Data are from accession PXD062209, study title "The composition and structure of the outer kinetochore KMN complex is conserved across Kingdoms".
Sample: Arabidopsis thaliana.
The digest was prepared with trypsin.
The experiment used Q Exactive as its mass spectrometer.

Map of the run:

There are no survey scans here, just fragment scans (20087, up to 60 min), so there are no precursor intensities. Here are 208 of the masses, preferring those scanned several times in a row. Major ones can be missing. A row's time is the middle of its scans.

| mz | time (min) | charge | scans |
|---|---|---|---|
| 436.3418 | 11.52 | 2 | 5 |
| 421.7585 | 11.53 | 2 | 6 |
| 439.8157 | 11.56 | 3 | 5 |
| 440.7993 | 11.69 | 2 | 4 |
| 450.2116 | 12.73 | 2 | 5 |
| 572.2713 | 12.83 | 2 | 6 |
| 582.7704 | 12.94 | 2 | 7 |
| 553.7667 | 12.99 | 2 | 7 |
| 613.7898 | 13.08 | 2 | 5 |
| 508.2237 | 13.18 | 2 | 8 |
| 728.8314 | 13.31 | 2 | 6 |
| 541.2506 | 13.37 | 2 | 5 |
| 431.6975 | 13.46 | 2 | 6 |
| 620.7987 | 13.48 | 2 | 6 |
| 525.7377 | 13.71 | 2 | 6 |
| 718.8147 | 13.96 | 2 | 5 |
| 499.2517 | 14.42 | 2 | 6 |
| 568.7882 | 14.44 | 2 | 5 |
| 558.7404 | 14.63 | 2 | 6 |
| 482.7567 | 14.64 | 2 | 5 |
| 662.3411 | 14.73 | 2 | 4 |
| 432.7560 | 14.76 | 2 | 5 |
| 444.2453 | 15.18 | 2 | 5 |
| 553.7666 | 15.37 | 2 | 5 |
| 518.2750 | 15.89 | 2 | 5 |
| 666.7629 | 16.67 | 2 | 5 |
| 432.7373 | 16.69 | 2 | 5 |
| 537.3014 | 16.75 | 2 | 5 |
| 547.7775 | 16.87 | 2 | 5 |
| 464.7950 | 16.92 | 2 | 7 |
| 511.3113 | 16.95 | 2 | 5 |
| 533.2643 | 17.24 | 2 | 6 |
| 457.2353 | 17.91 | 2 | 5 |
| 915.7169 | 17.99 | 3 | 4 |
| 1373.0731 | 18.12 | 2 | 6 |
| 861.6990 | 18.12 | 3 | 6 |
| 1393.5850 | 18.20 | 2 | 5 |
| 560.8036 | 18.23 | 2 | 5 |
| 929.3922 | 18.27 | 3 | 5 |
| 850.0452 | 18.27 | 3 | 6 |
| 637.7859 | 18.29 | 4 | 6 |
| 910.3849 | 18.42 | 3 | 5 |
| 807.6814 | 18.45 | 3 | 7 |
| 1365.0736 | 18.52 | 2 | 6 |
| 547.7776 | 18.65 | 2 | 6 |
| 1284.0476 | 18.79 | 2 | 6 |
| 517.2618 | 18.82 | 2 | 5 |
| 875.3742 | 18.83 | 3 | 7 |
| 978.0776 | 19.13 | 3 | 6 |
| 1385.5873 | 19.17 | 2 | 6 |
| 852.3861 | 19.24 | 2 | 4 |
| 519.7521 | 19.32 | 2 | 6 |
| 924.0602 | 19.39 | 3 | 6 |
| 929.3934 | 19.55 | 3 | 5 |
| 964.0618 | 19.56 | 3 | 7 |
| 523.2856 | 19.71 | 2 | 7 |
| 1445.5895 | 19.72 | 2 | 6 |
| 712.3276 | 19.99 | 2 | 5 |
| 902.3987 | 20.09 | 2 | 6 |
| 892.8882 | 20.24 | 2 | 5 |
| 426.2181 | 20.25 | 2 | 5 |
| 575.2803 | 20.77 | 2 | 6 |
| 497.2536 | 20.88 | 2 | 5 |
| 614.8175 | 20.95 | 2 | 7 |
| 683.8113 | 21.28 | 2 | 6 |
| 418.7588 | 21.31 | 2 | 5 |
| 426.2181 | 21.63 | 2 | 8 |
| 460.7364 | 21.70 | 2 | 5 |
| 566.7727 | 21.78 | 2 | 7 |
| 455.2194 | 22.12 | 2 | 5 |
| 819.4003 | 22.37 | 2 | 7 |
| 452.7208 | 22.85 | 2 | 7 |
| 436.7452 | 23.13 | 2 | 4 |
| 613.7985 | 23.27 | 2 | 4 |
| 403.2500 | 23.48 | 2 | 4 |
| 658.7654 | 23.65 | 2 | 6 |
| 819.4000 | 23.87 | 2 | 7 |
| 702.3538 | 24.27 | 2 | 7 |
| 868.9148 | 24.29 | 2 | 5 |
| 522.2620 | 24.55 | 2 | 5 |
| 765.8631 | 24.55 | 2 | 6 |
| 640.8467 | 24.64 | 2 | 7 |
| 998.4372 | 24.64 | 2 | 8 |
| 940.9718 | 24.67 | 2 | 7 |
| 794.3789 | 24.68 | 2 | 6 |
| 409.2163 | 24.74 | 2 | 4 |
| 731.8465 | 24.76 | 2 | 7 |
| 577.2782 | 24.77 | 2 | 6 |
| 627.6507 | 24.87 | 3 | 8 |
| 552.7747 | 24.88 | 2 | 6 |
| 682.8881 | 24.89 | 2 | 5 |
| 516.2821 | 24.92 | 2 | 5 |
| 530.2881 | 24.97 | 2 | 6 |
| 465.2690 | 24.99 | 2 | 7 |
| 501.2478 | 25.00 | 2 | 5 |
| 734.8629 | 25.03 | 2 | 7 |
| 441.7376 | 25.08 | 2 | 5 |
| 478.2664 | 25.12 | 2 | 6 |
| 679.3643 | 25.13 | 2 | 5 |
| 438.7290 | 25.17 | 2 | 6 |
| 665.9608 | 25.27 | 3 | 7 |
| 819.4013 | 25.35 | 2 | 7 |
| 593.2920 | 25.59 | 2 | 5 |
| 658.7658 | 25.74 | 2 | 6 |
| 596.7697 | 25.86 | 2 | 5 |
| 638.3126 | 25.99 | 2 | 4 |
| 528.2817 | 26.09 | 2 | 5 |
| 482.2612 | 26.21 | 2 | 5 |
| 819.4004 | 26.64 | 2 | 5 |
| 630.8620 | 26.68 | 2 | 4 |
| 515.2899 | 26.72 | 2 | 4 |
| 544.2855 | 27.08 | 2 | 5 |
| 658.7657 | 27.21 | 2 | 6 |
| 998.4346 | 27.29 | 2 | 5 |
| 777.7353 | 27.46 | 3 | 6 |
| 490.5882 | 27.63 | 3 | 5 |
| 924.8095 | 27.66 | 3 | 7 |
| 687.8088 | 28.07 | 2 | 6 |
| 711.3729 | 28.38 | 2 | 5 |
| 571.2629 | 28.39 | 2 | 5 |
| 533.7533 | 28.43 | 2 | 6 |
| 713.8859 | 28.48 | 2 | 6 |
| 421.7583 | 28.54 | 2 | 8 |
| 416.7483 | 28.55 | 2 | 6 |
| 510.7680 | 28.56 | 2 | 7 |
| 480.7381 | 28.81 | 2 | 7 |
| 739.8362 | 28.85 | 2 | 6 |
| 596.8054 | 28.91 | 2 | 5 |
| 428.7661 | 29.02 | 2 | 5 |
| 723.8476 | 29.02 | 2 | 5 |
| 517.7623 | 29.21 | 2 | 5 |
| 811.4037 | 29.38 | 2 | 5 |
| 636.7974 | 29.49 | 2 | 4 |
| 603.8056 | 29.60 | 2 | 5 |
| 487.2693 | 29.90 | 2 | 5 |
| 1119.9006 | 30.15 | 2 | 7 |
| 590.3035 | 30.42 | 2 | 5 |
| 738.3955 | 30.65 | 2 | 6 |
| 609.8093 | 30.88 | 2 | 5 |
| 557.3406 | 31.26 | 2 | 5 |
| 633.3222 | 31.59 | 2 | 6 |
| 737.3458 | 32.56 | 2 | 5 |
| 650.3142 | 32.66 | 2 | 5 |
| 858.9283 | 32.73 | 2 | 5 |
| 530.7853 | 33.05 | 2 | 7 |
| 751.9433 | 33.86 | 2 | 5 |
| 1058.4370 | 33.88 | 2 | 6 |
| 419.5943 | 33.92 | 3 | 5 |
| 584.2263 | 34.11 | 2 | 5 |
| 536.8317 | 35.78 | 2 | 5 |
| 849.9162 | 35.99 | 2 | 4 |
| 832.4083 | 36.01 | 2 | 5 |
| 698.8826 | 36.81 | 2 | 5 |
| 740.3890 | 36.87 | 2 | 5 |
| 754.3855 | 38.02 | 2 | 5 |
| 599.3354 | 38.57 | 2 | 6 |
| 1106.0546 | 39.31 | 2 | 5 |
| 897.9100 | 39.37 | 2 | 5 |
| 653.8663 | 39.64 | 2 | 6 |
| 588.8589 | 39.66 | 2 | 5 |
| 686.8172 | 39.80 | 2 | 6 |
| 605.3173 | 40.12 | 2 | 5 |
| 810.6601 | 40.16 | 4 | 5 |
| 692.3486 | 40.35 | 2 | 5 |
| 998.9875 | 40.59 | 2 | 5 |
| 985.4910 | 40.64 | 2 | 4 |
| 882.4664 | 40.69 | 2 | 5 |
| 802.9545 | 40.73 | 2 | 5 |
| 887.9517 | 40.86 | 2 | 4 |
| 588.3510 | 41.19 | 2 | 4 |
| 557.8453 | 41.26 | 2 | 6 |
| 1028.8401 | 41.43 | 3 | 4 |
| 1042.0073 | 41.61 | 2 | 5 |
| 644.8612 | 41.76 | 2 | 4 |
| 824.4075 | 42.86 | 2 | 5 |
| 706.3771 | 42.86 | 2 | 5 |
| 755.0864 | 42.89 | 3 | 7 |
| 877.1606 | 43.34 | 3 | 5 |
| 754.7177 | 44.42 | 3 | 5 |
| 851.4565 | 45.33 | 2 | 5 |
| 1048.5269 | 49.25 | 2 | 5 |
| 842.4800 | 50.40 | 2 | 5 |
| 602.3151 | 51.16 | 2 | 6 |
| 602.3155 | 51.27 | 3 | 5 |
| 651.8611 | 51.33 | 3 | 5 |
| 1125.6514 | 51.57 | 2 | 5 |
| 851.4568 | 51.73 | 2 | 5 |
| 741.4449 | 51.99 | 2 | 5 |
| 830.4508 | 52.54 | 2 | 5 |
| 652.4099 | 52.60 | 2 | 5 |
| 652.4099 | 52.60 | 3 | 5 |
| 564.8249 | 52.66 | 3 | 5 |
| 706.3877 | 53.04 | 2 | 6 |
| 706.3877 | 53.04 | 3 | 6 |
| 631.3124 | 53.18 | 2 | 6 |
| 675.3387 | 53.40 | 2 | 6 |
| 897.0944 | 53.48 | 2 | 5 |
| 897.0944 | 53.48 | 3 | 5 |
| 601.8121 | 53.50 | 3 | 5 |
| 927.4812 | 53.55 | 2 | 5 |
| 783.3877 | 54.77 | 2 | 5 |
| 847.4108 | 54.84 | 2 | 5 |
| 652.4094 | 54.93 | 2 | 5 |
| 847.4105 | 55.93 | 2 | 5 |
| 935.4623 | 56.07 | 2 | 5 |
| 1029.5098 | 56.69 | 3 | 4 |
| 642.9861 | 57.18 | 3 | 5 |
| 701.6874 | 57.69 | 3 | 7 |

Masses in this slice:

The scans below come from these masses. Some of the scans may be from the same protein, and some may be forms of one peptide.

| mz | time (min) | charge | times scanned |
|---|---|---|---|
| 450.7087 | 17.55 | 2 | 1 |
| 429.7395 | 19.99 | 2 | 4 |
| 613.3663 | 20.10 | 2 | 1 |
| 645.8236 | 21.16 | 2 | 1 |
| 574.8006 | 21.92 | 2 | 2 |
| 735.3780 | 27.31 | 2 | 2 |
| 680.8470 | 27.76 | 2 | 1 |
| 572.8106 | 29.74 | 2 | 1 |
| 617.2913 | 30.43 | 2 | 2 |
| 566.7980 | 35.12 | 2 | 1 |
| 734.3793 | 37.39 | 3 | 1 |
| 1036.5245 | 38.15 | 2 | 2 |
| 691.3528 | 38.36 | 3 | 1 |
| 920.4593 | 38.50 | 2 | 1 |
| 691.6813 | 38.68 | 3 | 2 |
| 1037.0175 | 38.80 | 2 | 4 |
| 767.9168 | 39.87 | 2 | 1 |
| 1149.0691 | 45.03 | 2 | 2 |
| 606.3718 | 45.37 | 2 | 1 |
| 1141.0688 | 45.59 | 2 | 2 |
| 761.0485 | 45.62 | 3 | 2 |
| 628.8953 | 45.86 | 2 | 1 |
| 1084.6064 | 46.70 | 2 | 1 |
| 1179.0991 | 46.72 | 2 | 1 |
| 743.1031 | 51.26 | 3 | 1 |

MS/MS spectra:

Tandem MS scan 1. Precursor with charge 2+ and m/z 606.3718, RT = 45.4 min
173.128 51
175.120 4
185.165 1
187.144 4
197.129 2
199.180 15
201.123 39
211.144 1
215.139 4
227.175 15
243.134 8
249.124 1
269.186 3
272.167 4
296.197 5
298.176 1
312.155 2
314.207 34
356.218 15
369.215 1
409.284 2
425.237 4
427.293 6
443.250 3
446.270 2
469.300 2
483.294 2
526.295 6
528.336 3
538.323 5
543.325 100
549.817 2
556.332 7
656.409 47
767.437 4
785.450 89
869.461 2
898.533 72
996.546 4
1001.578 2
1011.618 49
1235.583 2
What each peak is:
m/z 175.120: y1
m/z 446.270: y4
m/z 543.325: y5
m/z 272.167: y5^2
m/z 656.409: y6
m/z 785.450: y7
m/z 898.533: y8
m/z 1011.618: y9
m/z 201.123: b2
m/z 314.207: b3
m/z 427.293: b4
m/z 556.332: b5
m/z 526.295: y5-17
m/z 767.437: y7-18
m/z 296.197: b3-18
m/z 409.284: b4-18
m/z 538.323: b5-18
m/z 173.128: a2
m/z 528.336: a5
m/z 199.180: IL-28 internal
m/z 211.144: IP internal
m/z 215.139: LE-28 internal
m/z 227.175: IL internal
m/z 243.134: LE internal
m/z 298.176: IPS internal
m/z 356.218: LLE internal
m/z 369.215: PSLA internal
m/z 469.300: ILLE internal
Candidate sequences:
  SILLEIPSLAR (prob. 99%)

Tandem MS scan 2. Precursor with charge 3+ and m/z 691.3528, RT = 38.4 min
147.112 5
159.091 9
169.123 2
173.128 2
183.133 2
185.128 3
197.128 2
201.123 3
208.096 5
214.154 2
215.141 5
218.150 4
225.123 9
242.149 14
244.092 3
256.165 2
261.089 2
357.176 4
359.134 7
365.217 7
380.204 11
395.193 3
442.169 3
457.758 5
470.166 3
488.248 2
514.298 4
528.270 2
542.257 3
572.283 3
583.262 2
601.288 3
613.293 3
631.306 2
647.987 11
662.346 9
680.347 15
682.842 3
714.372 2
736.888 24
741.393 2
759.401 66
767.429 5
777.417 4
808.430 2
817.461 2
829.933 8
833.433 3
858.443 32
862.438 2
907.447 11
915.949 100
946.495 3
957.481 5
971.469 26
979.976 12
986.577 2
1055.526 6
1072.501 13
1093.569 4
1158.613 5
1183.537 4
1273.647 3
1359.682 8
What each peak is:
m/z 147.112: y1
m/z 218.150: y2
m/z 365.217: y3
m/z 662.346: y6
m/z 759.401: y7
m/z 380.204: y7^2
m/z 986.577: y9
m/z 1158.613: y11
m/z 1359.682: y13
m/z 680.347: y13^2
m/z 736.888: y14^2
m/z 829.933: y15^2
m/z 858.443: y16^2
m/z 915.949: y17^2
m/z 979.976: y18^2
m/z 242.149: b2
m/z 357.176: b3
m/z 971.469: b9
m/z 201.123: y2-17
m/z 741.393: y7-18
m/z 907.447: y17-17^2
m/z 225.123: b2-17
m/z 214.154: a2
m/z 197.128: VP internal
m/z 244.092: QD internal
m/z 359.134: DGW internal
m/z 395.193: PPAE internal
m/z 542.257: PPAEF internal
m/z 613.293: PPAEFA internal
m/z 159.091: imm(W)
Candidate sequences:
  LQDGWLSNGDKVPPAEFAK (prob. 99%)

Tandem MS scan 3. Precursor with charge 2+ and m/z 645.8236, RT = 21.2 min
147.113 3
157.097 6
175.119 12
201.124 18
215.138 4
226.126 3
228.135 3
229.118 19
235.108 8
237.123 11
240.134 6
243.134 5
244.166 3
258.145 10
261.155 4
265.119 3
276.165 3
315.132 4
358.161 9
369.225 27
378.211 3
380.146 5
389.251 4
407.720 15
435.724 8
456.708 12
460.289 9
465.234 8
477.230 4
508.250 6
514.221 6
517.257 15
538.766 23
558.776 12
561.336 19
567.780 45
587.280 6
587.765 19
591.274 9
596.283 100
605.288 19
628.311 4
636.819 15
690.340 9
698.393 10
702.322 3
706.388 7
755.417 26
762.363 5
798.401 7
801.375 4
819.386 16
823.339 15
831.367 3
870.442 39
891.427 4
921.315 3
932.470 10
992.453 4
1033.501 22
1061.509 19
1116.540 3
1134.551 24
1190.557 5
What each peak is:
m/z 147.113: y1
m/z 261.155: y2
m/z 477.230: y4
m/z 591.274: y5
m/z 690.340: y6
m/z 819.386: y7
m/z 932.470: y8
m/z 1061.509: y9
m/z 1190.557: y10
m/z 229.118: b2
m/z 358.161: b3
m/z 801.375: y7-18
m/z 201.124: a2
Candidate sequences:
  VEEIEVNTDNK as its M+1 isotope (prob. 90%)

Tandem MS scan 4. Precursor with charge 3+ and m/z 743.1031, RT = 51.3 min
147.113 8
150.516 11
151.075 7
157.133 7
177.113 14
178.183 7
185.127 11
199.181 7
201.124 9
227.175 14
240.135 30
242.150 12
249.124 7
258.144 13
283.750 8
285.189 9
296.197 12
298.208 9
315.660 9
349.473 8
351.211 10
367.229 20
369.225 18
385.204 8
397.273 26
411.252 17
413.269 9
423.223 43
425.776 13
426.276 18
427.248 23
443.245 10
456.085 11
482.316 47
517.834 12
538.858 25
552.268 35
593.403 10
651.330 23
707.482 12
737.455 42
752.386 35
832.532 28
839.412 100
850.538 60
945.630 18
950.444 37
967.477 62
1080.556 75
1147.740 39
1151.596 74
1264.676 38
What each peak is:
m/z 147.113: y1
m/z 423.223: y3
m/z 552.268: y4
m/z 651.330: y5
m/z 752.386: y6
m/z 839.412: y7
m/z 967.477: y8
m/z 1080.556: y9
m/z 1151.596: y10
m/z 1264.676: y11
m/z 258.144: b2
m/z 737.455: b7
m/z 369.225: b7^2
m/z 850.538: b8
m/z 425.776: b8^2
m/z 482.316: b9^2
m/z 538.858: b10^2
m/z 1147.740: b11
m/z 950.444: y8-17
m/z 240.135: b2-18
m/z 832.532: b8-18
m/z 157.133: AI-28 internal
m/z 185.127: AI internal
m/z 199.181: IL-28 internal
m/z 201.124: TV internal
m/z 227.175: IL internal
m/z 242.150: LQ internal
m/z 296.197: PVV internal
m/z 593.403: PVVAIL internal
Candidate sequences:
  EKPVVAILLLALQSTVEFEK (prob. 99%)

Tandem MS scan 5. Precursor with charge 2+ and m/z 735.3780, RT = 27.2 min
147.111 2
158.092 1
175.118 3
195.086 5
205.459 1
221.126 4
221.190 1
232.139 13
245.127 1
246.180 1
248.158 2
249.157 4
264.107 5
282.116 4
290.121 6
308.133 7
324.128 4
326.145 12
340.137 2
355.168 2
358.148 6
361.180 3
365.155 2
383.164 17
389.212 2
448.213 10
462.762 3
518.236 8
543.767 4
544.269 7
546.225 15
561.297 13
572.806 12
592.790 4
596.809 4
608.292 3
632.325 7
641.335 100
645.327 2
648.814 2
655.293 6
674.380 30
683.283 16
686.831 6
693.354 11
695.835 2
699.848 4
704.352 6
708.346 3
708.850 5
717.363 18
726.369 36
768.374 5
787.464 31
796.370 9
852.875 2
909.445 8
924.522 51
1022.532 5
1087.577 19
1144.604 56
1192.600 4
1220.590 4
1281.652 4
What each peak is:
m/z 175.118: y1
m/z 232.139: y2
m/z 361.180: y3
m/z 448.213: y4
m/z 561.297: y5
m/z 674.380: y6
m/z 787.464: y7
m/z 924.522: y8
m/z 462.762: y8^2
m/z 1087.577: y9
m/z 1144.604: y10
m/z 572.806: y10^2
m/z 1281.652: y11
m/z 641.335: y11^2
m/z 326.145: b3
m/z 383.164: b4
m/z 546.225: b5
m/z 683.283: b6
m/z 796.370: b7
m/z 909.445: b8
m/z 1022.532: b9
m/z 158.092: y1-17
m/z 544.269: y5-17
m/z 632.325: y11-18^2
m/z 308.133: b3-18
m/z 365.155: b4-18
m/z 1220.590: b11-18
m/z 355.168: a4
m/z 518.236: a5
m/z 655.293: a6
m/z 768.374: a7
m/z 726.369: prec-18^2
m/z 195.086: HG internal
m/z 358.148: HGY internal
Candidate sequences:
  STHGYHIILSEGR (prob. 99%)

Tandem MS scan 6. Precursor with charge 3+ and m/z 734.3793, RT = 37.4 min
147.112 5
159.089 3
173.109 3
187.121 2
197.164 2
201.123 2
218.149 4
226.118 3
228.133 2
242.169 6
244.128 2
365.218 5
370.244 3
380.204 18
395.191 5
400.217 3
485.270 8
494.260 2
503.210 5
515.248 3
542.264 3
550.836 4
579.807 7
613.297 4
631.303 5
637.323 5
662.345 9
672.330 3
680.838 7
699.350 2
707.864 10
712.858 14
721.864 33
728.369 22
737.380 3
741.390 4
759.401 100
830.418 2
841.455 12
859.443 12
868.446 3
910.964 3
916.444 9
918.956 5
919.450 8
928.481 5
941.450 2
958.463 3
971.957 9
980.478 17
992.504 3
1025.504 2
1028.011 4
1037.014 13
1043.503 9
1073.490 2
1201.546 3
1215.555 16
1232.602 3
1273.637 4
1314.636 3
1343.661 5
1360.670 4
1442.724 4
Against scan 2, this peptide measures about 129.08 Da heavier. Recurring here: scan 2's y1, y2, y3, y6, y7 and y7^2. Shifted by that mass, divided by the ion's charge: that scan's y17^2 to 980.478 (y18^2 here).
What each peak is:
m/z 147.112: y1
m/z 218.149: y2
m/z 365.218: y3
m/z 494.260: y4
m/z 662.345: y6
m/z 759.401: y7
m/z 380.204: y7^2
m/z 579.807: y11^2
m/z 1273.637: y12
m/z 637.323: y12^2
m/z 1360.670: y13
m/z 680.838: y13^2
m/z 737.380: y14^2
m/z 830.418: y15^2
m/z 916.444: y17^2
m/z 980.478: y18^2
m/z 1037.014: y19^2
m/z 370.244: b3
m/z 485.270: b4
m/z 728.369: b6
m/z 841.455: b7
m/z 928.481: b8
m/z 1043.503: b9
m/z 1215.555: b11
m/z 1343.661: b12
m/z 672.330: b12^2
m/z 1442.724: b13
m/z 721.864: b13^2
m/z 918.956: b17^2
m/z 1028.011: b19^2
m/z 201.123: y2-17
m/z 741.390: y7-18
m/z 971.957: y18-17^2
m/z 1025.504: b9-18
m/z 712.858: b13-18^2
m/z 244.128: DK internal
m/z 395.191: PPAE internal
m/z 400.217: GDKV internal
m/z 613.297: PPAEFA internal
m/z 159.089: imm(W)
m/z 919.450: b17^2 isotope
Candidate sequences:
  KLQDGWLSN[Deamidated]GDKVPPAEFAK (prob. 99%)

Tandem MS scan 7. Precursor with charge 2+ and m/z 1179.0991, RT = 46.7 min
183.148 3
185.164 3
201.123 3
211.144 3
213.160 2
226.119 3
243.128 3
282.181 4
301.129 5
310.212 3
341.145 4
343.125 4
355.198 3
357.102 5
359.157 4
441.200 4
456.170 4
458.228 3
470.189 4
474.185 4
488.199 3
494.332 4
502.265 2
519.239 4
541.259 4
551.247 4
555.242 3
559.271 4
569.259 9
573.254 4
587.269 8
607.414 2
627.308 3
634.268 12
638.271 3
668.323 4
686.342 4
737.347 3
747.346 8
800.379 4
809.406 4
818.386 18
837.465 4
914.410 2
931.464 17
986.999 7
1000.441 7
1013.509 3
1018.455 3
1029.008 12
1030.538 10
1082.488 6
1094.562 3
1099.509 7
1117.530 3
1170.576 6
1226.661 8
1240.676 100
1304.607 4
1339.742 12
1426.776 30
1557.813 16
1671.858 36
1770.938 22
What each peak is:
m/z 519.239: y4
m/z 634.268: y5
m/z 747.346: y6
m/z 818.386: y7
m/z 931.464: y8
m/z 1030.538: y9
m/z 1240.676: y11
m/z 1339.742: y12
m/z 1426.776: y13
m/z 1557.813: y14
m/z 1671.858: y15
m/z 1770.938: y16
m/z 488.199: b5
m/z 587.269: b6
m/z 686.342: b7
m/z 800.379: b8
m/z 1018.455: b10
m/z 1117.530: b11
m/z 1013.509: y9-17
m/z 470.189: b5-18
m/z 569.259: b6-18
m/z 668.323: b7-18
m/z 1000.441: b10-18
m/z 1099.509: b11-18
m/z 201.123: a2
m/z 559.271: a6
m/z 1170.576: prec-17^2
m/z 183.148: PI-28 internal
m/z 185.164: IV-28 internal
m/z 211.144: PI internal
m/z 213.160: IV internal
m/z 310.212: VPI internal
m/z 359.157: DGSV internal
m/z 494.332: PIVLA internal
m/z 607.414: PIVLAI internal
Candidate sequences:
  LDDGSVVNMSVPIVLAIDDEQK (prob. 99%)

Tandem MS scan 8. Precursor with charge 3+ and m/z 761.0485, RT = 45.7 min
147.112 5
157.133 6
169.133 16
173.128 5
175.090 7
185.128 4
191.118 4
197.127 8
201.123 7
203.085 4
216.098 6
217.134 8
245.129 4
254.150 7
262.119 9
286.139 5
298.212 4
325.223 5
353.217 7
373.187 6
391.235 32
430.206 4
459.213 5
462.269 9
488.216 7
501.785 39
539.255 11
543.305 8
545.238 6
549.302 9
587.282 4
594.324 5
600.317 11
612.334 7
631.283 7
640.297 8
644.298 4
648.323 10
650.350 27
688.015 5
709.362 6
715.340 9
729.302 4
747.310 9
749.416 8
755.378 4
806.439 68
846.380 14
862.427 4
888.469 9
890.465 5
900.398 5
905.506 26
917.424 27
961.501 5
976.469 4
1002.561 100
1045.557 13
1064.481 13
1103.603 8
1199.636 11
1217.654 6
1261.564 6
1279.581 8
What each peak is:
m/z 147.112: y1
m/z 391.235: y3
m/z 462.269: y4
m/z 549.302: y5
m/z 650.350: y6
m/z 749.416: y7
m/z 806.439: y8
m/z 905.506: y9
m/z 1002.561: y10
m/z 501.785: y10^2
m/z 1103.603: y11
m/z 1217.654: y12
m/z 203.085: b2
m/z 747.310: b7
m/z 846.380: b8
m/z 917.424: b9
m/z 1064.481: b10
m/z 1279.581: b12
m/z 888.469: y9-17
m/z 543.305: y11-18^2
m/z 1199.636: y12-18
m/z 600.317: y12-18^2
m/z 729.302: b7-18
m/z 900.398: b9-17
m/z 1261.564: b12-18
m/z 175.090: a2
m/z 755.378: prec-17^3
m/z 169.133: PV-28 internal
m/z 173.128: VT-28 internal
m/z 197.127: PV internal
m/z 201.123: VT internal
m/z 216.098: NT internal
m/z 217.134: PF-28 internal
m/z 245.129: PF internal
m/z 254.150: PVG internal
m/z 262.119: FN internal
m/z 286.139: DVA internal
m/z 353.217: PVGV internal
m/z 373.187: PFQ internal
m/z 430.206: GPFQ internal
m/z 488.216: PFQD internal
m/z 587.282: PFQDV internal
Candidate sequences:
  MAGPFQDVAFNTPVGVTSAPFK (prob. 99%)

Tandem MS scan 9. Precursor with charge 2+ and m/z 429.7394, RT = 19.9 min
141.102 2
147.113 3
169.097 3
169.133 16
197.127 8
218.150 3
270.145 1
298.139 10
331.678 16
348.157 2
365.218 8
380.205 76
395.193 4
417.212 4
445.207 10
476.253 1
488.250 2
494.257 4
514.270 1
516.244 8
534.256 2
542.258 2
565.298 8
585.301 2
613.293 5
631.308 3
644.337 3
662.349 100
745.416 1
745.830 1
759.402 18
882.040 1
Against scan 2, this peptide measures about 1213.57 Da lighter. The peaks in common include that scan's y1, y2, y6, y7 and y7^2.
What each peak is:
m/z 147.113: y1
m/z 218.150: y2
m/z 565.298: y5
m/z 662.349: y6
m/z 331.678: y6^2
m/z 759.402: y7
m/z 380.205: y7^2
m/z 197.127: b2
m/z 365.218: b4
m/z 494.257: b5
m/z 644.337: y6-18
m/z 476.253: b5-18
m/z 169.133: a2
m/z 141.102: PA-28 internal
m/z 169.097: PA internal
m/z 298.139: PAE internal
m/z 348.157: AEF internal
m/z 395.193: PPAE internal
m/z 445.207: PAEF internal
m/z 516.244: PAEFA internal
m/z 542.258: PPAEF internal
m/z 613.293: PPAEFA internal
Candidate sequences:
  VPPAEFAK (prob. 99%)

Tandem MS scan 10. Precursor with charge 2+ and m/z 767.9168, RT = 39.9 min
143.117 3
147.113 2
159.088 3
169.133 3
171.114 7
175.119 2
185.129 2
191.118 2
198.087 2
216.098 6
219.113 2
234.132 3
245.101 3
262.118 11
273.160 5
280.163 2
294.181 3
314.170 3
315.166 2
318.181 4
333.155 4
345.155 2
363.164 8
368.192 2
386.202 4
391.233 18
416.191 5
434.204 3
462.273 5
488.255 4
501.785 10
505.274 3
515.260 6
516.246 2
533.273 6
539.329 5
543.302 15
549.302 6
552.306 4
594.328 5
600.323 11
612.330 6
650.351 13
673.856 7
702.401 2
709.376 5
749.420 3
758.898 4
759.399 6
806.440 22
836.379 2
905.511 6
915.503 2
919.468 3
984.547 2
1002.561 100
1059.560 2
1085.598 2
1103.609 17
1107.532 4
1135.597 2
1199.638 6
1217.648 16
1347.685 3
Against scan 8, this peptide measures about 746.30 Da lighter. Recurring here: that scan's y6, y7, y8, y9, y10, y10^2, y11 and y12. Moved by the same mass: that scan's b9 to 171.114 (b2 here), b10 to 318.181 (b3 here), b12 to 533.273 (b5 here).
What each peak is:
m/z 147.113: y1
m/z 294.181: y2
m/z 391.233: y3
m/z 462.273: y4
m/z 549.302: y5
m/z 650.351: y6
m/z 749.420: y7
m/z 806.440: y8
m/z 905.511: y9
m/z 1002.561: y10
m/z 501.785: y10^2
m/z 1103.609: y11
m/z 552.306: y11^2
m/z 1217.648: y12
m/z 171.114: b2
m/z 318.181: b3
m/z 533.273: b5
m/z 984.547: y10-18
m/z 1085.598: y11-18
m/z 543.302: y11-18^2
m/z 1199.638: y12-18
m/z 600.323: y12-18^2
m/z 1347.685: y13-17
m/z 673.856: y13-18^2
m/z 709.376: y14-18^2
m/z 515.260: b5-18
m/z 516.246: b5-17
m/z 143.117: a2
m/z 505.274: a5
m/z 759.399: prec-17^2
m/z 191.118: AF-28 internal
m/z 198.087: NT-18 internal
m/z 216.098: NT internal
m/z 219.113: AF internal
m/z 262.118: FN internal
m/z 333.155: AFN internal
m/z 345.155: FNT-18 internal
m/z 363.164: FNT internal
m/z 434.204: AFNT internal
Candidate sequences:
  VAFNTPVGVTSAPFK (prob. 99%)

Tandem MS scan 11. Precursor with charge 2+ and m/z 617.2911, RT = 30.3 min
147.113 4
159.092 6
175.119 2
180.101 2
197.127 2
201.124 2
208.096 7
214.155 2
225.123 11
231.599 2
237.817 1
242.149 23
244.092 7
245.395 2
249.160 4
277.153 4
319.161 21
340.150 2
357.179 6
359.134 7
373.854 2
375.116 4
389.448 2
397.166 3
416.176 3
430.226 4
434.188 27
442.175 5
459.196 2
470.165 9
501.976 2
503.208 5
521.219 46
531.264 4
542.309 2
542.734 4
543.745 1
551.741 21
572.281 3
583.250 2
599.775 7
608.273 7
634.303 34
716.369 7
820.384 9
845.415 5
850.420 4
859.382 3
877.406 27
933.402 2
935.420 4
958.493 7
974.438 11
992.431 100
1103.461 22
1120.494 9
Against scan 2, this peptide measures about 838.47 Da lighter. Shared peaks include scan 2's b2, b3 and y1. Shifted by that mass: that scan's y13 to 521.219 (y5 here).
What each peak is:
m/z 147.113: y1
m/z 319.161: y3
m/z 434.188: y4
m/z 521.219: y5
m/z 634.303: y6
m/z 820.384: y7
m/z 877.406: y8
m/z 992.431: y9
m/z 1120.494: y10
m/z 242.149: b2
m/z 357.179: b3
m/z 416.176: y4-18
m/z 503.208: y5-18
m/z 1103.461: y10-17
m/z 551.741: y10-18^2
m/z 225.123: b2-17
m/z 340.150: b3-17
m/z 583.250: b5-17
m/z 214.155: a2
m/z 201.124: LS internal
m/z 244.092: QD internal
m/z 359.134: DGW internal
m/z 375.116: SN[Deamidated]GD internal
m/z 159.092: imm(W)
Candidate sequences:
  LQDGWLSN[Deamidated]GDK (prob. 99%)

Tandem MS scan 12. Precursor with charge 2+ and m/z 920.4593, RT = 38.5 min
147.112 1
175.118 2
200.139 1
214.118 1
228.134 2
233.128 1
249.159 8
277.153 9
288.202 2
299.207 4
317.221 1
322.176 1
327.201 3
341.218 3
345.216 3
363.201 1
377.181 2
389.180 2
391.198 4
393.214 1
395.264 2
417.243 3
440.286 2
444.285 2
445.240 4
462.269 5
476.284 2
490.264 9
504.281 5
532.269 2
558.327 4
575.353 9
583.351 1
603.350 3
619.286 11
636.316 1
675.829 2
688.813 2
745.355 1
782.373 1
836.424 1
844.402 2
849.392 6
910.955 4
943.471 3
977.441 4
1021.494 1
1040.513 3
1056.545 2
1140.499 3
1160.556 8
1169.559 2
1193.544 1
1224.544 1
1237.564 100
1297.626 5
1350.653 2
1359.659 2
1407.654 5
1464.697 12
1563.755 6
What each peak is:
m/z 175.118: y1
m/z 288.202: y2
m/z 417.243: y3
m/z 532.269: y4
m/z 849.392: y7
m/z 977.441: y8
m/z 1237.564: y10
m/z 619.286: y10^2
m/z 1350.653: y11
m/z 675.829: y11^2
m/z 1407.654: y12
m/z 1464.697: y13
m/z 1563.755: y14
m/z 277.153: b2
m/z 490.264: b5
m/z 603.350: b6
m/z 249.159: a2
m/z 462.269: a5
m/z 575.353: a6
m/z 214.118: VGG internal
m/z 228.134: GGI internal
m/z 327.201: VGGI internal
m/z 377.181: YVGG internal
m/z 389.180: PYQ internal
Candidate sequences:
  LYVGGIPYQSTEDEIR (prob. 99%)

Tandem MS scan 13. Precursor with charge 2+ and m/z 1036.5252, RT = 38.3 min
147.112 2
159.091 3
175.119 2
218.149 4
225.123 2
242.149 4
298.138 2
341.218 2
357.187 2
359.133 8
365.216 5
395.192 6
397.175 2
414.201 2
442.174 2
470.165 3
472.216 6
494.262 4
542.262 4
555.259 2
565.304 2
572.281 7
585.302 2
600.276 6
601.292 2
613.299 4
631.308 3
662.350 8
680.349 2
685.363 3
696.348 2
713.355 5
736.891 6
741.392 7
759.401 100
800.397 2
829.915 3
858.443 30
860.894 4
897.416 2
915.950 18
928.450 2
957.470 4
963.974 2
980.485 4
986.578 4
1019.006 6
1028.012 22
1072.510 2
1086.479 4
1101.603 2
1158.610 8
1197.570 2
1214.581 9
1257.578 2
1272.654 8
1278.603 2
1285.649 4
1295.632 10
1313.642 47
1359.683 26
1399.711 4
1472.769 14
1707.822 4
Same neutral mass as scan 2, at another charge and at about the same time. The peaks in common include scan 2's y9, y11, y13, y13^2, y14^2, y15^2, y16^2 and y17^2.
What each peak is:
m/z 147.112: y1
m/z 218.149: y2
m/z 365.216: y3
m/z 494.262: y4
m/z 565.304: y5
m/z 662.350: y6
m/z 759.401: y7
m/z 986.578: y9
m/z 1101.603: y10
m/z 1158.610: y11
m/z 1272.654: y12
m/z 1359.683: y13
m/z 680.349: y13^2
m/z 1472.769: y14
m/z 736.891: y14^2
m/z 829.915: y15^2
m/z 858.443: y16^2
m/z 915.950: y17^2
m/z 242.149: b2
m/z 414.201: b4
m/z 600.276: b5
m/z 713.355: b6
m/z 800.397: b7
m/z 1086.479: b10
m/z 1214.581: b11
m/z 1313.642: b12
m/z 1707.822: b16
m/z 741.392: y7-18
m/z 225.123: b2-17
m/z 397.175: b4-17
m/z 897.416: b8-17
m/z 1295.632: b12-18
m/z 572.281: a5
m/z 685.363: a6
m/z 1285.649: a12
m/z 1028.012: prec-17^2
m/z 298.138: PAE internal
m/z 359.133: DGW internal
m/z 395.192: PPAE internal
m/z 472.216: DGWL internal
m/z 542.262: PPAEF internal
m/z 613.299: PPAEFA internal
m/z 159.091: imm(W)
Candidate sequences:
  LQDGWLSNGDKVPPAEFAK (prob. 99%)

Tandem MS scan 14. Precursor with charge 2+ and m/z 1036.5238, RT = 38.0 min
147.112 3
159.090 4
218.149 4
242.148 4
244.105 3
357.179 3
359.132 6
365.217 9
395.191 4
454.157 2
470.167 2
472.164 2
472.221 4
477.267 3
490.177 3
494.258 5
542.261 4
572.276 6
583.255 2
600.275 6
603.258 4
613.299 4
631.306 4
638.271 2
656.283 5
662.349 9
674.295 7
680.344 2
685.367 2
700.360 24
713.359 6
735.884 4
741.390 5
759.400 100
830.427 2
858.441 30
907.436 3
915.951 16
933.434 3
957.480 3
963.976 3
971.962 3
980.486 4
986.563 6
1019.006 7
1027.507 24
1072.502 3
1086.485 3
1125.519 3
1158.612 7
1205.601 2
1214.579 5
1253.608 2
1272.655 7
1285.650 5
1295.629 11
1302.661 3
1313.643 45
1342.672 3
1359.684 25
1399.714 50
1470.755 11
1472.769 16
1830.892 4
The same precursor as scan 13 and at about the same time. The peaks in common include that scan's y9, y11, y12, y13, y13^2, y14, y16^2 and y17^2.
What each peak is:
m/z 147.112: y1
m/z 218.149: y2
m/z 365.217: y3
m/z 494.258: y4
m/z 662.349: y6
m/z 759.400: y7
m/z 986.563: y9
m/z 1158.612: y11
m/z 1272.655: y12
m/z 1359.684: y13
m/z 680.344: y13^2
m/z 1472.769: y14
m/z 858.441: y16^2
m/z 1830.892: y17
m/z 915.951: y17^2
m/z 242.148: b2
m/z 357.179: b3
m/z 600.275: b5
m/z 713.359: b6
m/z 1086.485: b10
m/z 1214.579: b11
m/z 1313.643: b12
m/z 741.390: y7-18
m/z 907.436: y17-17^2
m/z 583.255: b5-17
m/z 1295.629: b12-18
m/z 572.276: a5
m/z 685.367: a6
m/z 1285.650: a12
m/z 1027.507: prec-18^2
m/z 244.105: GW internal
m/z 359.132: DGW internal
m/z 395.191: PPAE internal
m/z 542.261: PPAEF internal
m/z 613.299: PPAEFA internal
m/z 159.090: imm(W)
Candidate sequences:
  LQDGWLSNGDKVPPAEFAK (prob. 99%)

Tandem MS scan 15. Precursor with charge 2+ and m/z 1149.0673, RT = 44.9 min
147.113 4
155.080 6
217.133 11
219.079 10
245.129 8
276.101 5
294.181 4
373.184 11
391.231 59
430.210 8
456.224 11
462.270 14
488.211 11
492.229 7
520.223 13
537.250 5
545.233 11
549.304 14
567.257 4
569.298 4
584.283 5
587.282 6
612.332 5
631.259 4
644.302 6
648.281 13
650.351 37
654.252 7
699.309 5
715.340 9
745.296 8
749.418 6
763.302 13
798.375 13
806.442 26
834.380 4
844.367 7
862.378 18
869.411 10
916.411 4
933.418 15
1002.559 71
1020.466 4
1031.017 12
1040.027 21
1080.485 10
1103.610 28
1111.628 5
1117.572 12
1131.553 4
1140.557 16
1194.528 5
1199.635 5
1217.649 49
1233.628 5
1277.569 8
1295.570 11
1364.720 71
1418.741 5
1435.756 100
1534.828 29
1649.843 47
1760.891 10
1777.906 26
Relative to scan 8, the neutral mass is about 16.00 Da heavier. Shared peaks include scan 8's y4, y5, y6, y7, y8, y10, y11 and y12. Shifted by that mass: that scan's b2 to 219.079, b7 to 763.302, b8 to 862.378, b9 to 933.418, b10 to 1080.485.
What each peak is:
m/z 147.113: y1
m/z 294.181: y2
m/z 391.231: y3
m/z 462.270: y4
m/z 549.304: y5
m/z 650.351: y6
m/z 749.418: y7
m/z 806.442: y8
m/z 1002.559: y10
m/z 1103.610: y11
m/z 1217.649: y12
m/z 1364.720: y13
m/z 1435.756: y14
m/z 1534.828: y15
m/z 1649.843: y16
m/z 1777.906: y17
m/z 1040.027: y20^2
m/z 219.079: b2
m/z 276.101: b3
m/z 520.223: b5
m/z 648.281: b6
m/z 763.302: b7
m/z 862.378: b8
m/z 933.418: b9
m/z 1080.485: b10
m/z 1194.528: b11
m/z 1295.570: b12
m/z 1199.635: y12-18
m/z 1418.741: y14-17
m/z 1760.891: y17-17
m/z 1031.017: y20-18^2
m/z 155.080: b2-64
m/z 456.224: b5-64
m/z 584.283: b6-64
m/z 631.259: b6-17
m/z 699.309: b7-64
m/z 745.296: b7-18
m/z 798.375: b8-64
m/z 844.367: b8-18
m/z 869.411: b9-64
m/z 1277.569: b12-18
m/z 492.229: a5
m/z 834.380: a8
m/z 1140.557: prec-17^2
m/z 217.133: PF-28 internal
m/z 245.129: PF internal
m/z 373.184: PFQ internal
m/z 430.210: GPFQ internal
m/z 488.211: PFQD internal
m/z 587.282: PFQDV internal
Candidate sequences:
  M[Oxidation]AGPFQDVAFNTPVGVTSAPFK (prob. 99%)

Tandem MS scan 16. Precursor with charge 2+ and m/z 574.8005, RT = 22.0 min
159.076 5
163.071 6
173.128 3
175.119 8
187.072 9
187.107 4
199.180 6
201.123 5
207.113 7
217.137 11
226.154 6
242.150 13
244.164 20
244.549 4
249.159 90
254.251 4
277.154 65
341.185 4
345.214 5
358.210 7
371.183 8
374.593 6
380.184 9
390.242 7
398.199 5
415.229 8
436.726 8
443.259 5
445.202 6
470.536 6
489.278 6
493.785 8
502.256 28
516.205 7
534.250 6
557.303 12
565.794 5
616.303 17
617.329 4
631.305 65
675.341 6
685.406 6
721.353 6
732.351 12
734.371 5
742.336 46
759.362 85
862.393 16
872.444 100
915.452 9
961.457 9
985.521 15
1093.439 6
What each peak is:
m/z 244.164: y2
m/z 358.210: y3
m/z 415.229: y4
m/z 502.256: y5
m/z 631.305: y6
m/z 759.362: y7
m/z 380.184: y7^2
m/z 872.444: y8
m/z 436.726: y8^2
m/z 985.521: y9
m/z 277.154: b2
m/z 390.242: b3
m/z 734.371: b6
m/z 226.154: y2-18
m/z 341.185: y3-17
m/z 398.199: y4-17
m/z 742.336: y7-17
m/z 371.183: y7-18^2
m/z 249.159: a2
m/z 565.794: prec-18^2
m/z 242.150: IQ internal
Candidate sequences:
  YLIQESGNPK (prob. 99%)

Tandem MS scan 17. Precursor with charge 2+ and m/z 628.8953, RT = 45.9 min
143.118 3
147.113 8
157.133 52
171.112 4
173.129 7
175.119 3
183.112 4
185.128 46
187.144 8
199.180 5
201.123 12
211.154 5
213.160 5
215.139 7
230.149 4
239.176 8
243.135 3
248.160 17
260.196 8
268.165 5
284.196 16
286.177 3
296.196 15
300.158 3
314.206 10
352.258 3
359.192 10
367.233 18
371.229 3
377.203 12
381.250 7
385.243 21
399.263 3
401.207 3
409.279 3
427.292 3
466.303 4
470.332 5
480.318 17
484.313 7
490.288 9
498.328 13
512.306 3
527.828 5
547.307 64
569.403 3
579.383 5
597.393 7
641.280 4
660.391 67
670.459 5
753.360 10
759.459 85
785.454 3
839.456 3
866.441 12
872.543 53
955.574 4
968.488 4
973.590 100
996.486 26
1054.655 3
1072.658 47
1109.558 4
What each peak is:
m/z 147.113: y1
m/z 248.160: y2
m/z 377.203: y3
m/z 490.288: y4
m/z 547.307: y5
m/z 660.391: y6
m/z 759.459: y7
m/z 872.543: y8
m/z 973.590: y9
m/z 1072.658: y10
m/z 185.128: b2
m/z 284.196: b3
m/z 385.243: b4
m/z 498.328: b5
m/z 597.393: b6
m/z 230.149: y2-18
m/z 359.192: y3-18
m/z 371.229: y7-18^2
m/z 955.574: y9-18
m/z 1054.655: y10-18
m/z 527.828: y10-18^2
m/z 367.233: b4-18
m/z 480.318: b5-18
m/z 579.383: b6-18
m/z 157.133: a2
m/z 470.332: a5
m/z 569.403: a6
m/z 143.118: LG-28 internal
m/z 171.112: LG internal
m/z 173.129: VT-28 internal
m/z 183.112: VT-18 internal
m/z 187.144: TL-28 internal
m/z 201.123: VT internal
m/z 213.160: LV internal
m/z 215.139: TL internal
m/z 243.135: LE internal
m/z 296.196: LVT-18 internal
m/z 314.206: LVT internal
m/z 427.292: LVTL internal
Candidate sequences:
  ALVTLVLGLETK (prob. 99%)

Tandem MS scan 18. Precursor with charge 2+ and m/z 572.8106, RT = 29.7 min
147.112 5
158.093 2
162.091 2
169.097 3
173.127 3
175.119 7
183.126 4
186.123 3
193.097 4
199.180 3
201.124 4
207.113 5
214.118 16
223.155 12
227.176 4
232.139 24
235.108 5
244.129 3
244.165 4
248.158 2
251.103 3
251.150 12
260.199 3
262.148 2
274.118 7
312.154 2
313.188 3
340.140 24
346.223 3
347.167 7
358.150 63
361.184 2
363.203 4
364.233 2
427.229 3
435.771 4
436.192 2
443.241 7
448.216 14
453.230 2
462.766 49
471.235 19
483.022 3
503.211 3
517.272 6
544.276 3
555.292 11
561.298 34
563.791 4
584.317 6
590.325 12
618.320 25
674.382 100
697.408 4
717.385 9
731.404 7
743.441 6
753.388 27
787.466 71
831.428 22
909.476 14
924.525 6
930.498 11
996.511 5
Against scan 5, the neutral mass is about 325.13 Da lighter. Recurring here: that scan's y2, y3, y4, y5, y6, y7, y8 and y8^2. Shifted by that mass: scan 5's b6 to 358.150 (b3 here), b7 to 471.235 (b4 here), b8 to 584.317 (b5 here), b9 to 697.408 (b6 here).
What each peak is:
m/z 175.119: y1
m/z 232.139: y2
m/z 361.184: y3
m/z 448.216: y4
m/z 561.298: y5
m/z 674.382: y6
m/z 787.466: y7
m/z 924.525: y8
m/z 462.766: y8^2
m/z 358.150: b3
m/z 471.235: b4
m/z 584.317: b5
m/z 697.408: b6
m/z 158.093: y1-17
m/z 544.276: y5-17
m/z 340.140: b3-18
m/z 193.097: a2
m/z 443.241: a4
m/z 173.127: LS-28 internal
m/z 199.180: II-28 internal
m/z 201.124: LS internal
m/z 223.155: HI-28 internal
m/z 227.176: II internal
m/z 251.150: HI internal
m/z 364.233: HII internal
Candidate sequences:
  GYHIILSEGR (prob. 99%)

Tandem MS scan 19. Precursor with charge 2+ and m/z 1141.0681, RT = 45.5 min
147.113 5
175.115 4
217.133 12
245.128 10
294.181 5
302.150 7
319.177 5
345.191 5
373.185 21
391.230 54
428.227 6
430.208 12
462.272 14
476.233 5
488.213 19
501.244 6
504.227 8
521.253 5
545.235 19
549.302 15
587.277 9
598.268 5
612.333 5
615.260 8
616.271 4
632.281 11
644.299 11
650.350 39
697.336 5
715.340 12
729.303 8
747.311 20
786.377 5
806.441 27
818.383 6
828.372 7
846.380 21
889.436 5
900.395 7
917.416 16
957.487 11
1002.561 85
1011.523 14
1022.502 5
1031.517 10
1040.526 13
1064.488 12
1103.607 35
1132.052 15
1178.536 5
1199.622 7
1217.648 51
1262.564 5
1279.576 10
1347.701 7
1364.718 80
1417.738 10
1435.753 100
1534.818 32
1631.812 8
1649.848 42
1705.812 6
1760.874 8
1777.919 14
Same neutral mass as scan 8, at another charge and at about the same time. The peaks in common include scan 8's y3, y4, y5, y6, y8, y10, y11 and y12.
What each peak is:
m/z 147.113: y1
m/z 294.181: y2
m/z 391.230: y3
m/z 462.272: y4
m/z 549.302: y5
m/z 650.350: y6
m/z 806.441: y8
m/z 1002.561: y10
m/z 1103.607: y11
m/z 1217.648: y12
m/z 1364.718: y13
m/z 1435.753: y14
m/z 1534.818: y15
m/z 1649.848: y16
m/z 1777.919: y17
m/z 1011.523: y19^2
m/z 504.227: b5
m/z 632.281: b6
m/z 747.311: b7
m/z 846.380: b8
m/z 917.416: b9
m/z 1064.488: b10
m/z 1178.536: b11
m/z 1279.576: b12
m/z 1347.701: y13-17
m/z 1417.738: y14-18
m/z 1760.874: y17-17
m/z 1031.517: y20-17^2
m/z 615.260: b6-17
m/z 729.303: b7-18
m/z 828.372: b8-18
m/z 900.395: b9-17
m/z 476.233: a5
m/z 818.383: a8
m/z 1132.052: prec-18^2
m/z 217.133: PF-28 internal
m/z 245.128: PF internal
m/z 302.150: GPF internal
m/z 373.185: PFQ internal
m/z 430.208: GPFQ internal
m/z 488.213: PFQD internal
m/z 587.277: PFQDV internal
Candidate sequences:
  MAGPFQDVAFNTPVGVTSAPFK (prob. 99%)

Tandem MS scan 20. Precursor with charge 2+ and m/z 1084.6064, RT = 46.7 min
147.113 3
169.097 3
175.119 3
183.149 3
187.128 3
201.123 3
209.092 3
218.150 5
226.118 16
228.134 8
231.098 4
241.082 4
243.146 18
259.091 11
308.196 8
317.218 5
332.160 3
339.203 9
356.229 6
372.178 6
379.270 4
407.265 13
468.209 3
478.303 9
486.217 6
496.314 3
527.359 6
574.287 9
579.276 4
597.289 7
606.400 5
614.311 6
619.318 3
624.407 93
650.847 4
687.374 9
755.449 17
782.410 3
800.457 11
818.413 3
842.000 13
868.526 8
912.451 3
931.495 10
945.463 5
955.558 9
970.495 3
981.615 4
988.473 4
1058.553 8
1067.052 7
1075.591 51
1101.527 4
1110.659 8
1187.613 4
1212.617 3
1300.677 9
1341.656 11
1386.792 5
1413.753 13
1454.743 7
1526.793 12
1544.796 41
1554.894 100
What each peak is:
m/z 147.113: y1
m/z 218.150: y2
m/z 317.218: y3
m/z 527.359: y5
m/z 624.407: y6
m/z 755.449: y7
m/z 868.526: y8
m/z 981.615: y9
m/z 1110.659: y10
m/z 1386.792: y12
m/z 1554.894: y14
m/z 842.000: y15^2
m/z 955.558: y17^2
m/z 259.091: b2
m/z 372.178: b3
m/z 486.217: b4
m/z 614.311: b5
m/z 782.410: b7
m/z 945.463: b8
m/z 1058.553: b9
m/z 1187.613: b10
m/z 1300.677: b11
m/z 650.847: b11^2
m/z 1413.753: b12
m/z 1544.796: b13
m/z 201.123: y2-17
m/z 241.082: b2-18
m/z 468.209: b4-18
m/z 597.289: b5-17
m/z 1526.793: b13-18
m/z 231.098: a2
m/z 1075.591: prec-18^2
m/z 169.097: PA internal
m/z 228.134: LN internal
m/z 243.146: NK internal
m/z 308.196: PPL internal
m/z 332.160: PAY internal
m/z 356.229: LNK internal
m/z 407.265: PPLV internal
m/z 478.303: PPLVA internal
m/z 574.287: PAYLE internal
m/z 687.374: PAYLEI internal
Candidate sequences:
  EELNKPAYLEILMPPLVAK (prob. 99%)

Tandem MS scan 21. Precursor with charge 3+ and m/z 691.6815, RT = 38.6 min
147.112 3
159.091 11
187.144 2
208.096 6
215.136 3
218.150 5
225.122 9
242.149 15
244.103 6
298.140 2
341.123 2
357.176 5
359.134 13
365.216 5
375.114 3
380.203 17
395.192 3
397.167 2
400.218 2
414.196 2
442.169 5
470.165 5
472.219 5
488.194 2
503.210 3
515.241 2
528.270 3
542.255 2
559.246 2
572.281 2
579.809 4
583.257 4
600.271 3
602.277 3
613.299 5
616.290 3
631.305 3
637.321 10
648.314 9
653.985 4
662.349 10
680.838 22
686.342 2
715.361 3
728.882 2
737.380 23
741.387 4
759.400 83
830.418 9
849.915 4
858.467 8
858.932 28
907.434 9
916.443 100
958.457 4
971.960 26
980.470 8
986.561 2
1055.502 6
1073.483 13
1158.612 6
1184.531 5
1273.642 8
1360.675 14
Compared with scan 2, this peptide measures about 0.99 Da heavier. The peaks in common include scan 2's y1, y2, y3, y6, y7, y7^2, y9 and y11. Moved by the same mass, divided by the ion's charge: scan 2's y13 to 1360.675, y13^2 to 680.838, y14^2 to 737.380, y15^2 to 830.418, y16^2 to 858.932.
What each peak is:
m/z 147.112: y1
m/z 218.150: y2
m/z 365.216: y3
m/z 662.349: y6
m/z 759.400: y7
m/z 380.203: y7^2
m/z 858.467: y8
m/z 986.561: y9
m/z 1158.612: y11
m/z 579.809: y11^2
m/z 1273.642: y12
m/z 637.321: y12^2
m/z 1360.675: y13
m/z 680.838: y13^2
m/z 737.380: y14^2
m/z 830.418: y15^2
m/z 858.932: y16^2
m/z 916.443: y17^2
m/z 980.470: y18^2
m/z 653.985: y18^3
m/z 242.149: b2
m/z 357.176: b3
m/z 414.196: b4
m/z 600.271: b5
m/z 741.387: y7-18
m/z 907.434: y17-18^2
m/z 971.960: y18-17^2
m/z 225.122: b2-17
m/z 397.167: b4-17
m/z 572.281: a5
m/z 298.140: PAE internal
m/z 359.134: DGW internal
m/z 375.114: SN[Deamidated]GD internal
m/z 395.192: PPAE internal
m/z 400.218: GDKV internal
m/z 472.219: DGWL internal
m/z 542.255: PPAEF internal
m/z 613.299: PPAEFA internal
m/z 159.091: imm(W)
Candidate sequences:
  LQDGWLSN[Deamidated]GDKVPPAEFAK (prob. 99%)

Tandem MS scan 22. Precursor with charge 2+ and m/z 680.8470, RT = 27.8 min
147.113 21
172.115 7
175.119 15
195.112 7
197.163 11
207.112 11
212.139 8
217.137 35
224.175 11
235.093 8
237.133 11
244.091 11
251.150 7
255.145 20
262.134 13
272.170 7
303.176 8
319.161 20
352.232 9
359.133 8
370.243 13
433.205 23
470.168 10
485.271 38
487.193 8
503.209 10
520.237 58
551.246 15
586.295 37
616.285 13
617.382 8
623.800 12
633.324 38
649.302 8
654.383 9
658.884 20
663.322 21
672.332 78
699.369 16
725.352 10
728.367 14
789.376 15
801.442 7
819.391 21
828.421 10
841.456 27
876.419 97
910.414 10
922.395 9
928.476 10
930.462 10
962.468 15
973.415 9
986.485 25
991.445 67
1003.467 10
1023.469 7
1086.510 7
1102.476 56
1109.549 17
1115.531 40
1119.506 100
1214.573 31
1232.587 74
Relative to scan 6, the neutral mass is about 840.44 Da lighter. The peaks in common include scan 6's b3, b4, b6, b7, b8 and y1. Shifted by that mass: scan 6's y12 to 433.205 (y4 here), y13 to 520.237 (y5 here).
What each peak is:
m/z 147.113: y1
m/z 319.161: y3
m/z 433.205: y4
m/z 520.237: y5
m/z 633.324: y6
m/z 819.391: y7
m/z 876.419: y8
m/z 991.445: y9
m/z 1119.506: y10
m/z 1232.587: y11
m/z 370.243: b3
m/z 485.271: b4
m/z 728.367: b6
m/z 841.456: b7
m/z 928.476: b8
m/z 1214.573: b11
m/z 503.209: y5-17
m/z 616.285: y6-17
m/z 1102.476: y10-17
m/z 551.246: y10-18^2
m/z 224.175: b2-18
m/z 352.232: b3-18
m/z 672.332: prec-17^2
m/z 244.091: QD internal
m/z 359.133: DGW internal
m/z 487.193: QDGW internal
Candidate sequences:
  KLQDGWLSNGDK (prob. 99%)

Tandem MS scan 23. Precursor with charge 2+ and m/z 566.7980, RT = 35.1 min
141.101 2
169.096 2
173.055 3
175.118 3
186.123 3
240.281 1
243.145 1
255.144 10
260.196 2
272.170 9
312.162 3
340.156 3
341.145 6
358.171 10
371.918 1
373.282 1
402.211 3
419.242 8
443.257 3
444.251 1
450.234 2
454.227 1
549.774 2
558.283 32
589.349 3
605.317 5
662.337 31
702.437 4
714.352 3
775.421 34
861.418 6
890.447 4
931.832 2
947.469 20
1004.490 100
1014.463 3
What each peak is:
m/z 175.118: y1
m/z 272.170: y2
m/z 419.242: y3
m/z 605.317: y4
m/z 662.337: y5
m/z 775.421: y6
m/z 890.447: y7
m/z 947.469: y8
m/z 1004.490: y9
m/z 186.123: b2
m/z 243.145: b3
m/z 358.171: b4
m/z 714.352: b7
m/z 861.418: b8
m/z 255.144: y2-17
m/z 402.211: y3-17
m/z 169.096: b2-17
m/z 340.156: b4-18
m/z 341.145: b4-17
m/z 454.227: b5-17
m/z 558.283: prec-17^2
m/z 173.055: GD internal
Candidate sequences:
  KGGDLGWFPR (prob. 99%)

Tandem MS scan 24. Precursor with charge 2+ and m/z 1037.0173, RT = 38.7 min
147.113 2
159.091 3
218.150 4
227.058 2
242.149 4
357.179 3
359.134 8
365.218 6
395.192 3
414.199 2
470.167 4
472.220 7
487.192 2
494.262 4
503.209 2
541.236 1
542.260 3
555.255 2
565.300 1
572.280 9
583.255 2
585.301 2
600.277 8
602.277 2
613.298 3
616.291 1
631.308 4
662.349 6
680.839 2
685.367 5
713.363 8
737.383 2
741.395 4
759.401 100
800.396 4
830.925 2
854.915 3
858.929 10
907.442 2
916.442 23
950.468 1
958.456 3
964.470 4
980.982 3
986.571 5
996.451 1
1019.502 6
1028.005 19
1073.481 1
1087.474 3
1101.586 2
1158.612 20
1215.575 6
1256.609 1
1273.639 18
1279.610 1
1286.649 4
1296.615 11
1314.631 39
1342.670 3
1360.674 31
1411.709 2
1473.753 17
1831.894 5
Same neutral mass as scan 21, at another charge and at about the same time. Recurring here: that scan's y9, y11, y12, y13, y13^2, y14^2, y16^2 and y17^2.
What each peak is:
m/z 147.113: y1
m/z 218.150: y2
m/z 365.218: y3
m/z 494.262: y4
m/z 565.300: y5
m/z 662.349: y6
m/z 759.401: y7
m/z 986.571: y9
m/z 1101.586: y10
m/z 1158.612: y11
m/z 1273.639: y12
m/z 1360.674: y13
m/z 680.839: y13^2
m/z 1473.753: y14
m/z 737.383: y14^2
m/z 858.929: y16^2
m/z 1831.894: y17
m/z 916.442: y17^2
m/z 242.149: b2
m/z 357.179: b3
m/z 414.199: b4
m/z 600.277: b5
m/z 713.363: b6
m/z 800.396: b7
m/z 1087.474: b10
m/z 1215.575: b11
m/z 1314.631: b12
m/z 1411.709: b13
m/z 854.915: b16^2
m/z 741.395: y7-18
m/z 1256.609: y12-17
m/z 1342.670: y13-18
m/z 907.442: y17-18^2
m/z 583.255: b5-17
m/z 1296.615: b12-18
m/z 572.280: a5
m/z 685.367: a6
m/z 1028.005: prec-18^2
m/z 359.134: DGW internal
m/z 395.192: PPAE internal
m/z 472.220: DGWL internal
m/z 487.192: QDGW internal
m/z 542.260: PPAEF internal
m/z 613.298: PPAEFA internal
m/z 159.091: imm(W)
Candidate sequences:
  LQDGWLSN[Deamidated]GDKVPPAEFAK (prob. 99%)

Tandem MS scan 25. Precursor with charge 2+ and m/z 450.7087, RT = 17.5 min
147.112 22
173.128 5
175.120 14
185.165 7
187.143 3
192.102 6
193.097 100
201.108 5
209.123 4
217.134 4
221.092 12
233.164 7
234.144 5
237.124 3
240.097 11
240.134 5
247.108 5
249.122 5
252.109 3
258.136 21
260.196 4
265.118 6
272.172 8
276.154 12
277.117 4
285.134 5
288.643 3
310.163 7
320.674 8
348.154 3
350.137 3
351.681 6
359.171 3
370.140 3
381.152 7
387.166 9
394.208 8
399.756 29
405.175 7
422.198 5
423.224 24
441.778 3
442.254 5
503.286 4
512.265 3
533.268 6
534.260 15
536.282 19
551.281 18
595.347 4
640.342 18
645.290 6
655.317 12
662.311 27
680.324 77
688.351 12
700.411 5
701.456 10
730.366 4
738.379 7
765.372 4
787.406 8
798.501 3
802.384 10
What each peak is:
m/z 147.112: y1
m/z 276.154: y2
m/z 423.224: y3
m/z 551.281: y4
m/z 680.324: y5
m/z 422.198: y6^2
m/z 221.092: b2
m/z 350.137: b3
m/z 533.268: y4-18
m/z 534.260: y4-17
m/z 662.311: y5-18
m/z 193.097: a2
m/z 249.122: FE-28 internal
m/z 277.117: FE internal
m/z 387.166: EQF-18 internal
m/z 405.175: EQF internal
Candidate sequences:
  GYEQFEK (prob. 99%)

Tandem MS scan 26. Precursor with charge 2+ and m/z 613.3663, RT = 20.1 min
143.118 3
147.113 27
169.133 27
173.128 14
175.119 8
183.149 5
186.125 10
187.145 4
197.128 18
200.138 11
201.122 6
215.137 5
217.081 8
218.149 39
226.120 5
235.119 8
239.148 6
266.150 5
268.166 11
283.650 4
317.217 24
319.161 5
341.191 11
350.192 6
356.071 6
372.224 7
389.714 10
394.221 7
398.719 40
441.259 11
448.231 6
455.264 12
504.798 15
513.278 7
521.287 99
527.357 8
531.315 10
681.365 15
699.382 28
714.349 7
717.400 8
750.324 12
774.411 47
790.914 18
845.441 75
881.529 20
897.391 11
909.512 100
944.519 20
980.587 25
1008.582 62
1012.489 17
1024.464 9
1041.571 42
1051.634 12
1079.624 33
What each peak is:
m/z 147.113: y1
m/z 218.149: y2
m/z 317.217: y3
m/z 527.357: y5
m/z 513.278: b4
m/z 699.382: b6
m/z 350.192: b6^2
m/z 398.719: b7^2
m/z 909.512: b8
m/z 455.264: b8^2
m/z 1008.582: b9
m/z 504.798: b9^2
m/z 1079.624: b10
m/z 200.138: y2-18
m/z 201.122: y2-17
m/z 239.148: b2-17
m/z 681.365: b6-18
m/z 341.191: b6-18^2
m/z 389.714: b7-18^2
m/z 531.315: b10-18^2
m/z 980.587: a9
Candidate sequences:
  VRQEVSPIVAK (prob. 99%)
Probably co-isolated: GKPVAGADVSGIR, 2+, precursor 613.85. Ions: y1 175.119, b2 186.125, y8 774.411, y9 845.441, y10 944.519, y11 1041.571

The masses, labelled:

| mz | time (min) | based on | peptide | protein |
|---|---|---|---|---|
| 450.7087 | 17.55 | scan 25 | GYEQFEK | TRN1 |
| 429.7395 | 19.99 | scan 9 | VPPAEFAK | Peptidyl-prolyl cis-trans isomerase (A0A178WE75) |
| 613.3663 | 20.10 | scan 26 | VRQEVSPIVAK | TRN1 |
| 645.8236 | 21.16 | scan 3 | VEEIEVNTDNK as its M+1 isotope | PHIP1 |
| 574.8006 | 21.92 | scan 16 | YLIQESGNPK | TRN1 |
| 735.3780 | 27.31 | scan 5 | STHGYHIILSEGR | Peptidyl-prolyl cis-trans isomerase (A0A178WE75) |
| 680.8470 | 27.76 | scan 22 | KLQDGWLSNGDK | Peptidyl-prolyl cis-trans isomerase (A0A178WE75) |
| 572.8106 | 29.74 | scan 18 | GYHIILSEGR | Peptidyl-prolyl cis-trans isomerase (A0A178WE75) |
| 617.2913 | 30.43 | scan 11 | LQDGWLSN[Deamidated]GDK | Peptidyl-prolyl cis-trans isomerase (A0A178WE75) |
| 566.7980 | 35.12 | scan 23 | KGGDLGWFPR | Peptidyl-prolyl cis-trans isomerase (A0A178WE75) |
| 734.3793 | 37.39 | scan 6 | KLQDGWLSN[Deamidated]GDKVPPAEFAK | Peptidyl-prolyl cis-trans isomerase (A0A178WE75) |
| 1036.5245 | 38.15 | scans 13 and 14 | LQDGWLSNGDKVPPAEFAK | Peptidyl-prolyl cis-trans isomerase (A0A178WE75) |
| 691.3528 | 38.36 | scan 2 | LQDGWLSNGDKVPPAEFAK | Peptidyl-prolyl cis-trans isomerase (A0A178WE75) |
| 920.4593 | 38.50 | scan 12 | LYVGGIPYQSTEDEIR | PHIP1 |
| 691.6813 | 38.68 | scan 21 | LQDGWLSN[Deamidated]GDKVPPAEFAK | Peptidyl-prolyl cis-trans isomerase (A0A178WE75) |
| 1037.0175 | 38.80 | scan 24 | LQDGWLSN[Deamidated]GDKVPPAEFAK | Peptidyl-prolyl cis-trans isomerase (A0A178WE75) |
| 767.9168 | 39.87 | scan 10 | VAFNTPVGVTSAPFK | Peptidyl-prolyl cis-trans isomerase (A0A178WE75) |
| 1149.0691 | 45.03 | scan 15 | M[Oxidation]AGPFQDVAFNTPVGVTSAPFK | Peptidyl-prolyl cis-trans isomerase (A0A178WE75) |
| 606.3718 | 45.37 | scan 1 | SILLEIPSLAR | VPS53 |
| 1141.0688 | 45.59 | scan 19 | MAGPFQDVAFNTPVGVTSAPFK | Peptidyl-prolyl cis-trans isomerase (A0A178WE75) |
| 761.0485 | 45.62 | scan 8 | MAGPFQDVAFNTPVGVTSAPFK | Peptidyl-prolyl cis-trans isomerase (A0A178WE75) |
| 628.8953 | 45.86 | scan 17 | ALVTLVLGLETK | VPS53 |
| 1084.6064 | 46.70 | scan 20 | EELNKPAYLEILMPPLVAK | TRN1 |
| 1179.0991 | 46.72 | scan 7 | LDDGSVVNMSVPIVLAIDDEQK | APS1 |
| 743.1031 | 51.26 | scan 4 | EKPVVAILLLALQSTVEFEK | VPS53 |

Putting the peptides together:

- Scans 1, 4 and 17: 3 peptides of Vacuolar protein sorting-associated protein 53 A (VPS53, Q0WQF4). These scans cover residues 296-315, 560-571 and 662-672 of its 828 residues.
- Scans 2, 5, 6, 8, 9, 10, 11, 13, 14, 15, 18, 19, 21, 22, 23 and 24: 10 peptides of Peptidyl-prolyl cis-trans isomerase (At1g26550, A0A178WE75). These scans cover residues 62-81, 94-103 and 106-140 of its 142 residues.
- Scans 3 and 12: 2 peptides of Phragmoplastin interacting protein 1 (PHIP1, Q9M3B8). These scans cover residues 143-153 and 163-178 of its 597 residues.
- Scans 16, 20, 25 and 26: 4 peptides of Transportin-1 (TRN1, Q8H0U4). These scans cover residues 464-480, 554-572 and 740-750 of its 891 residues.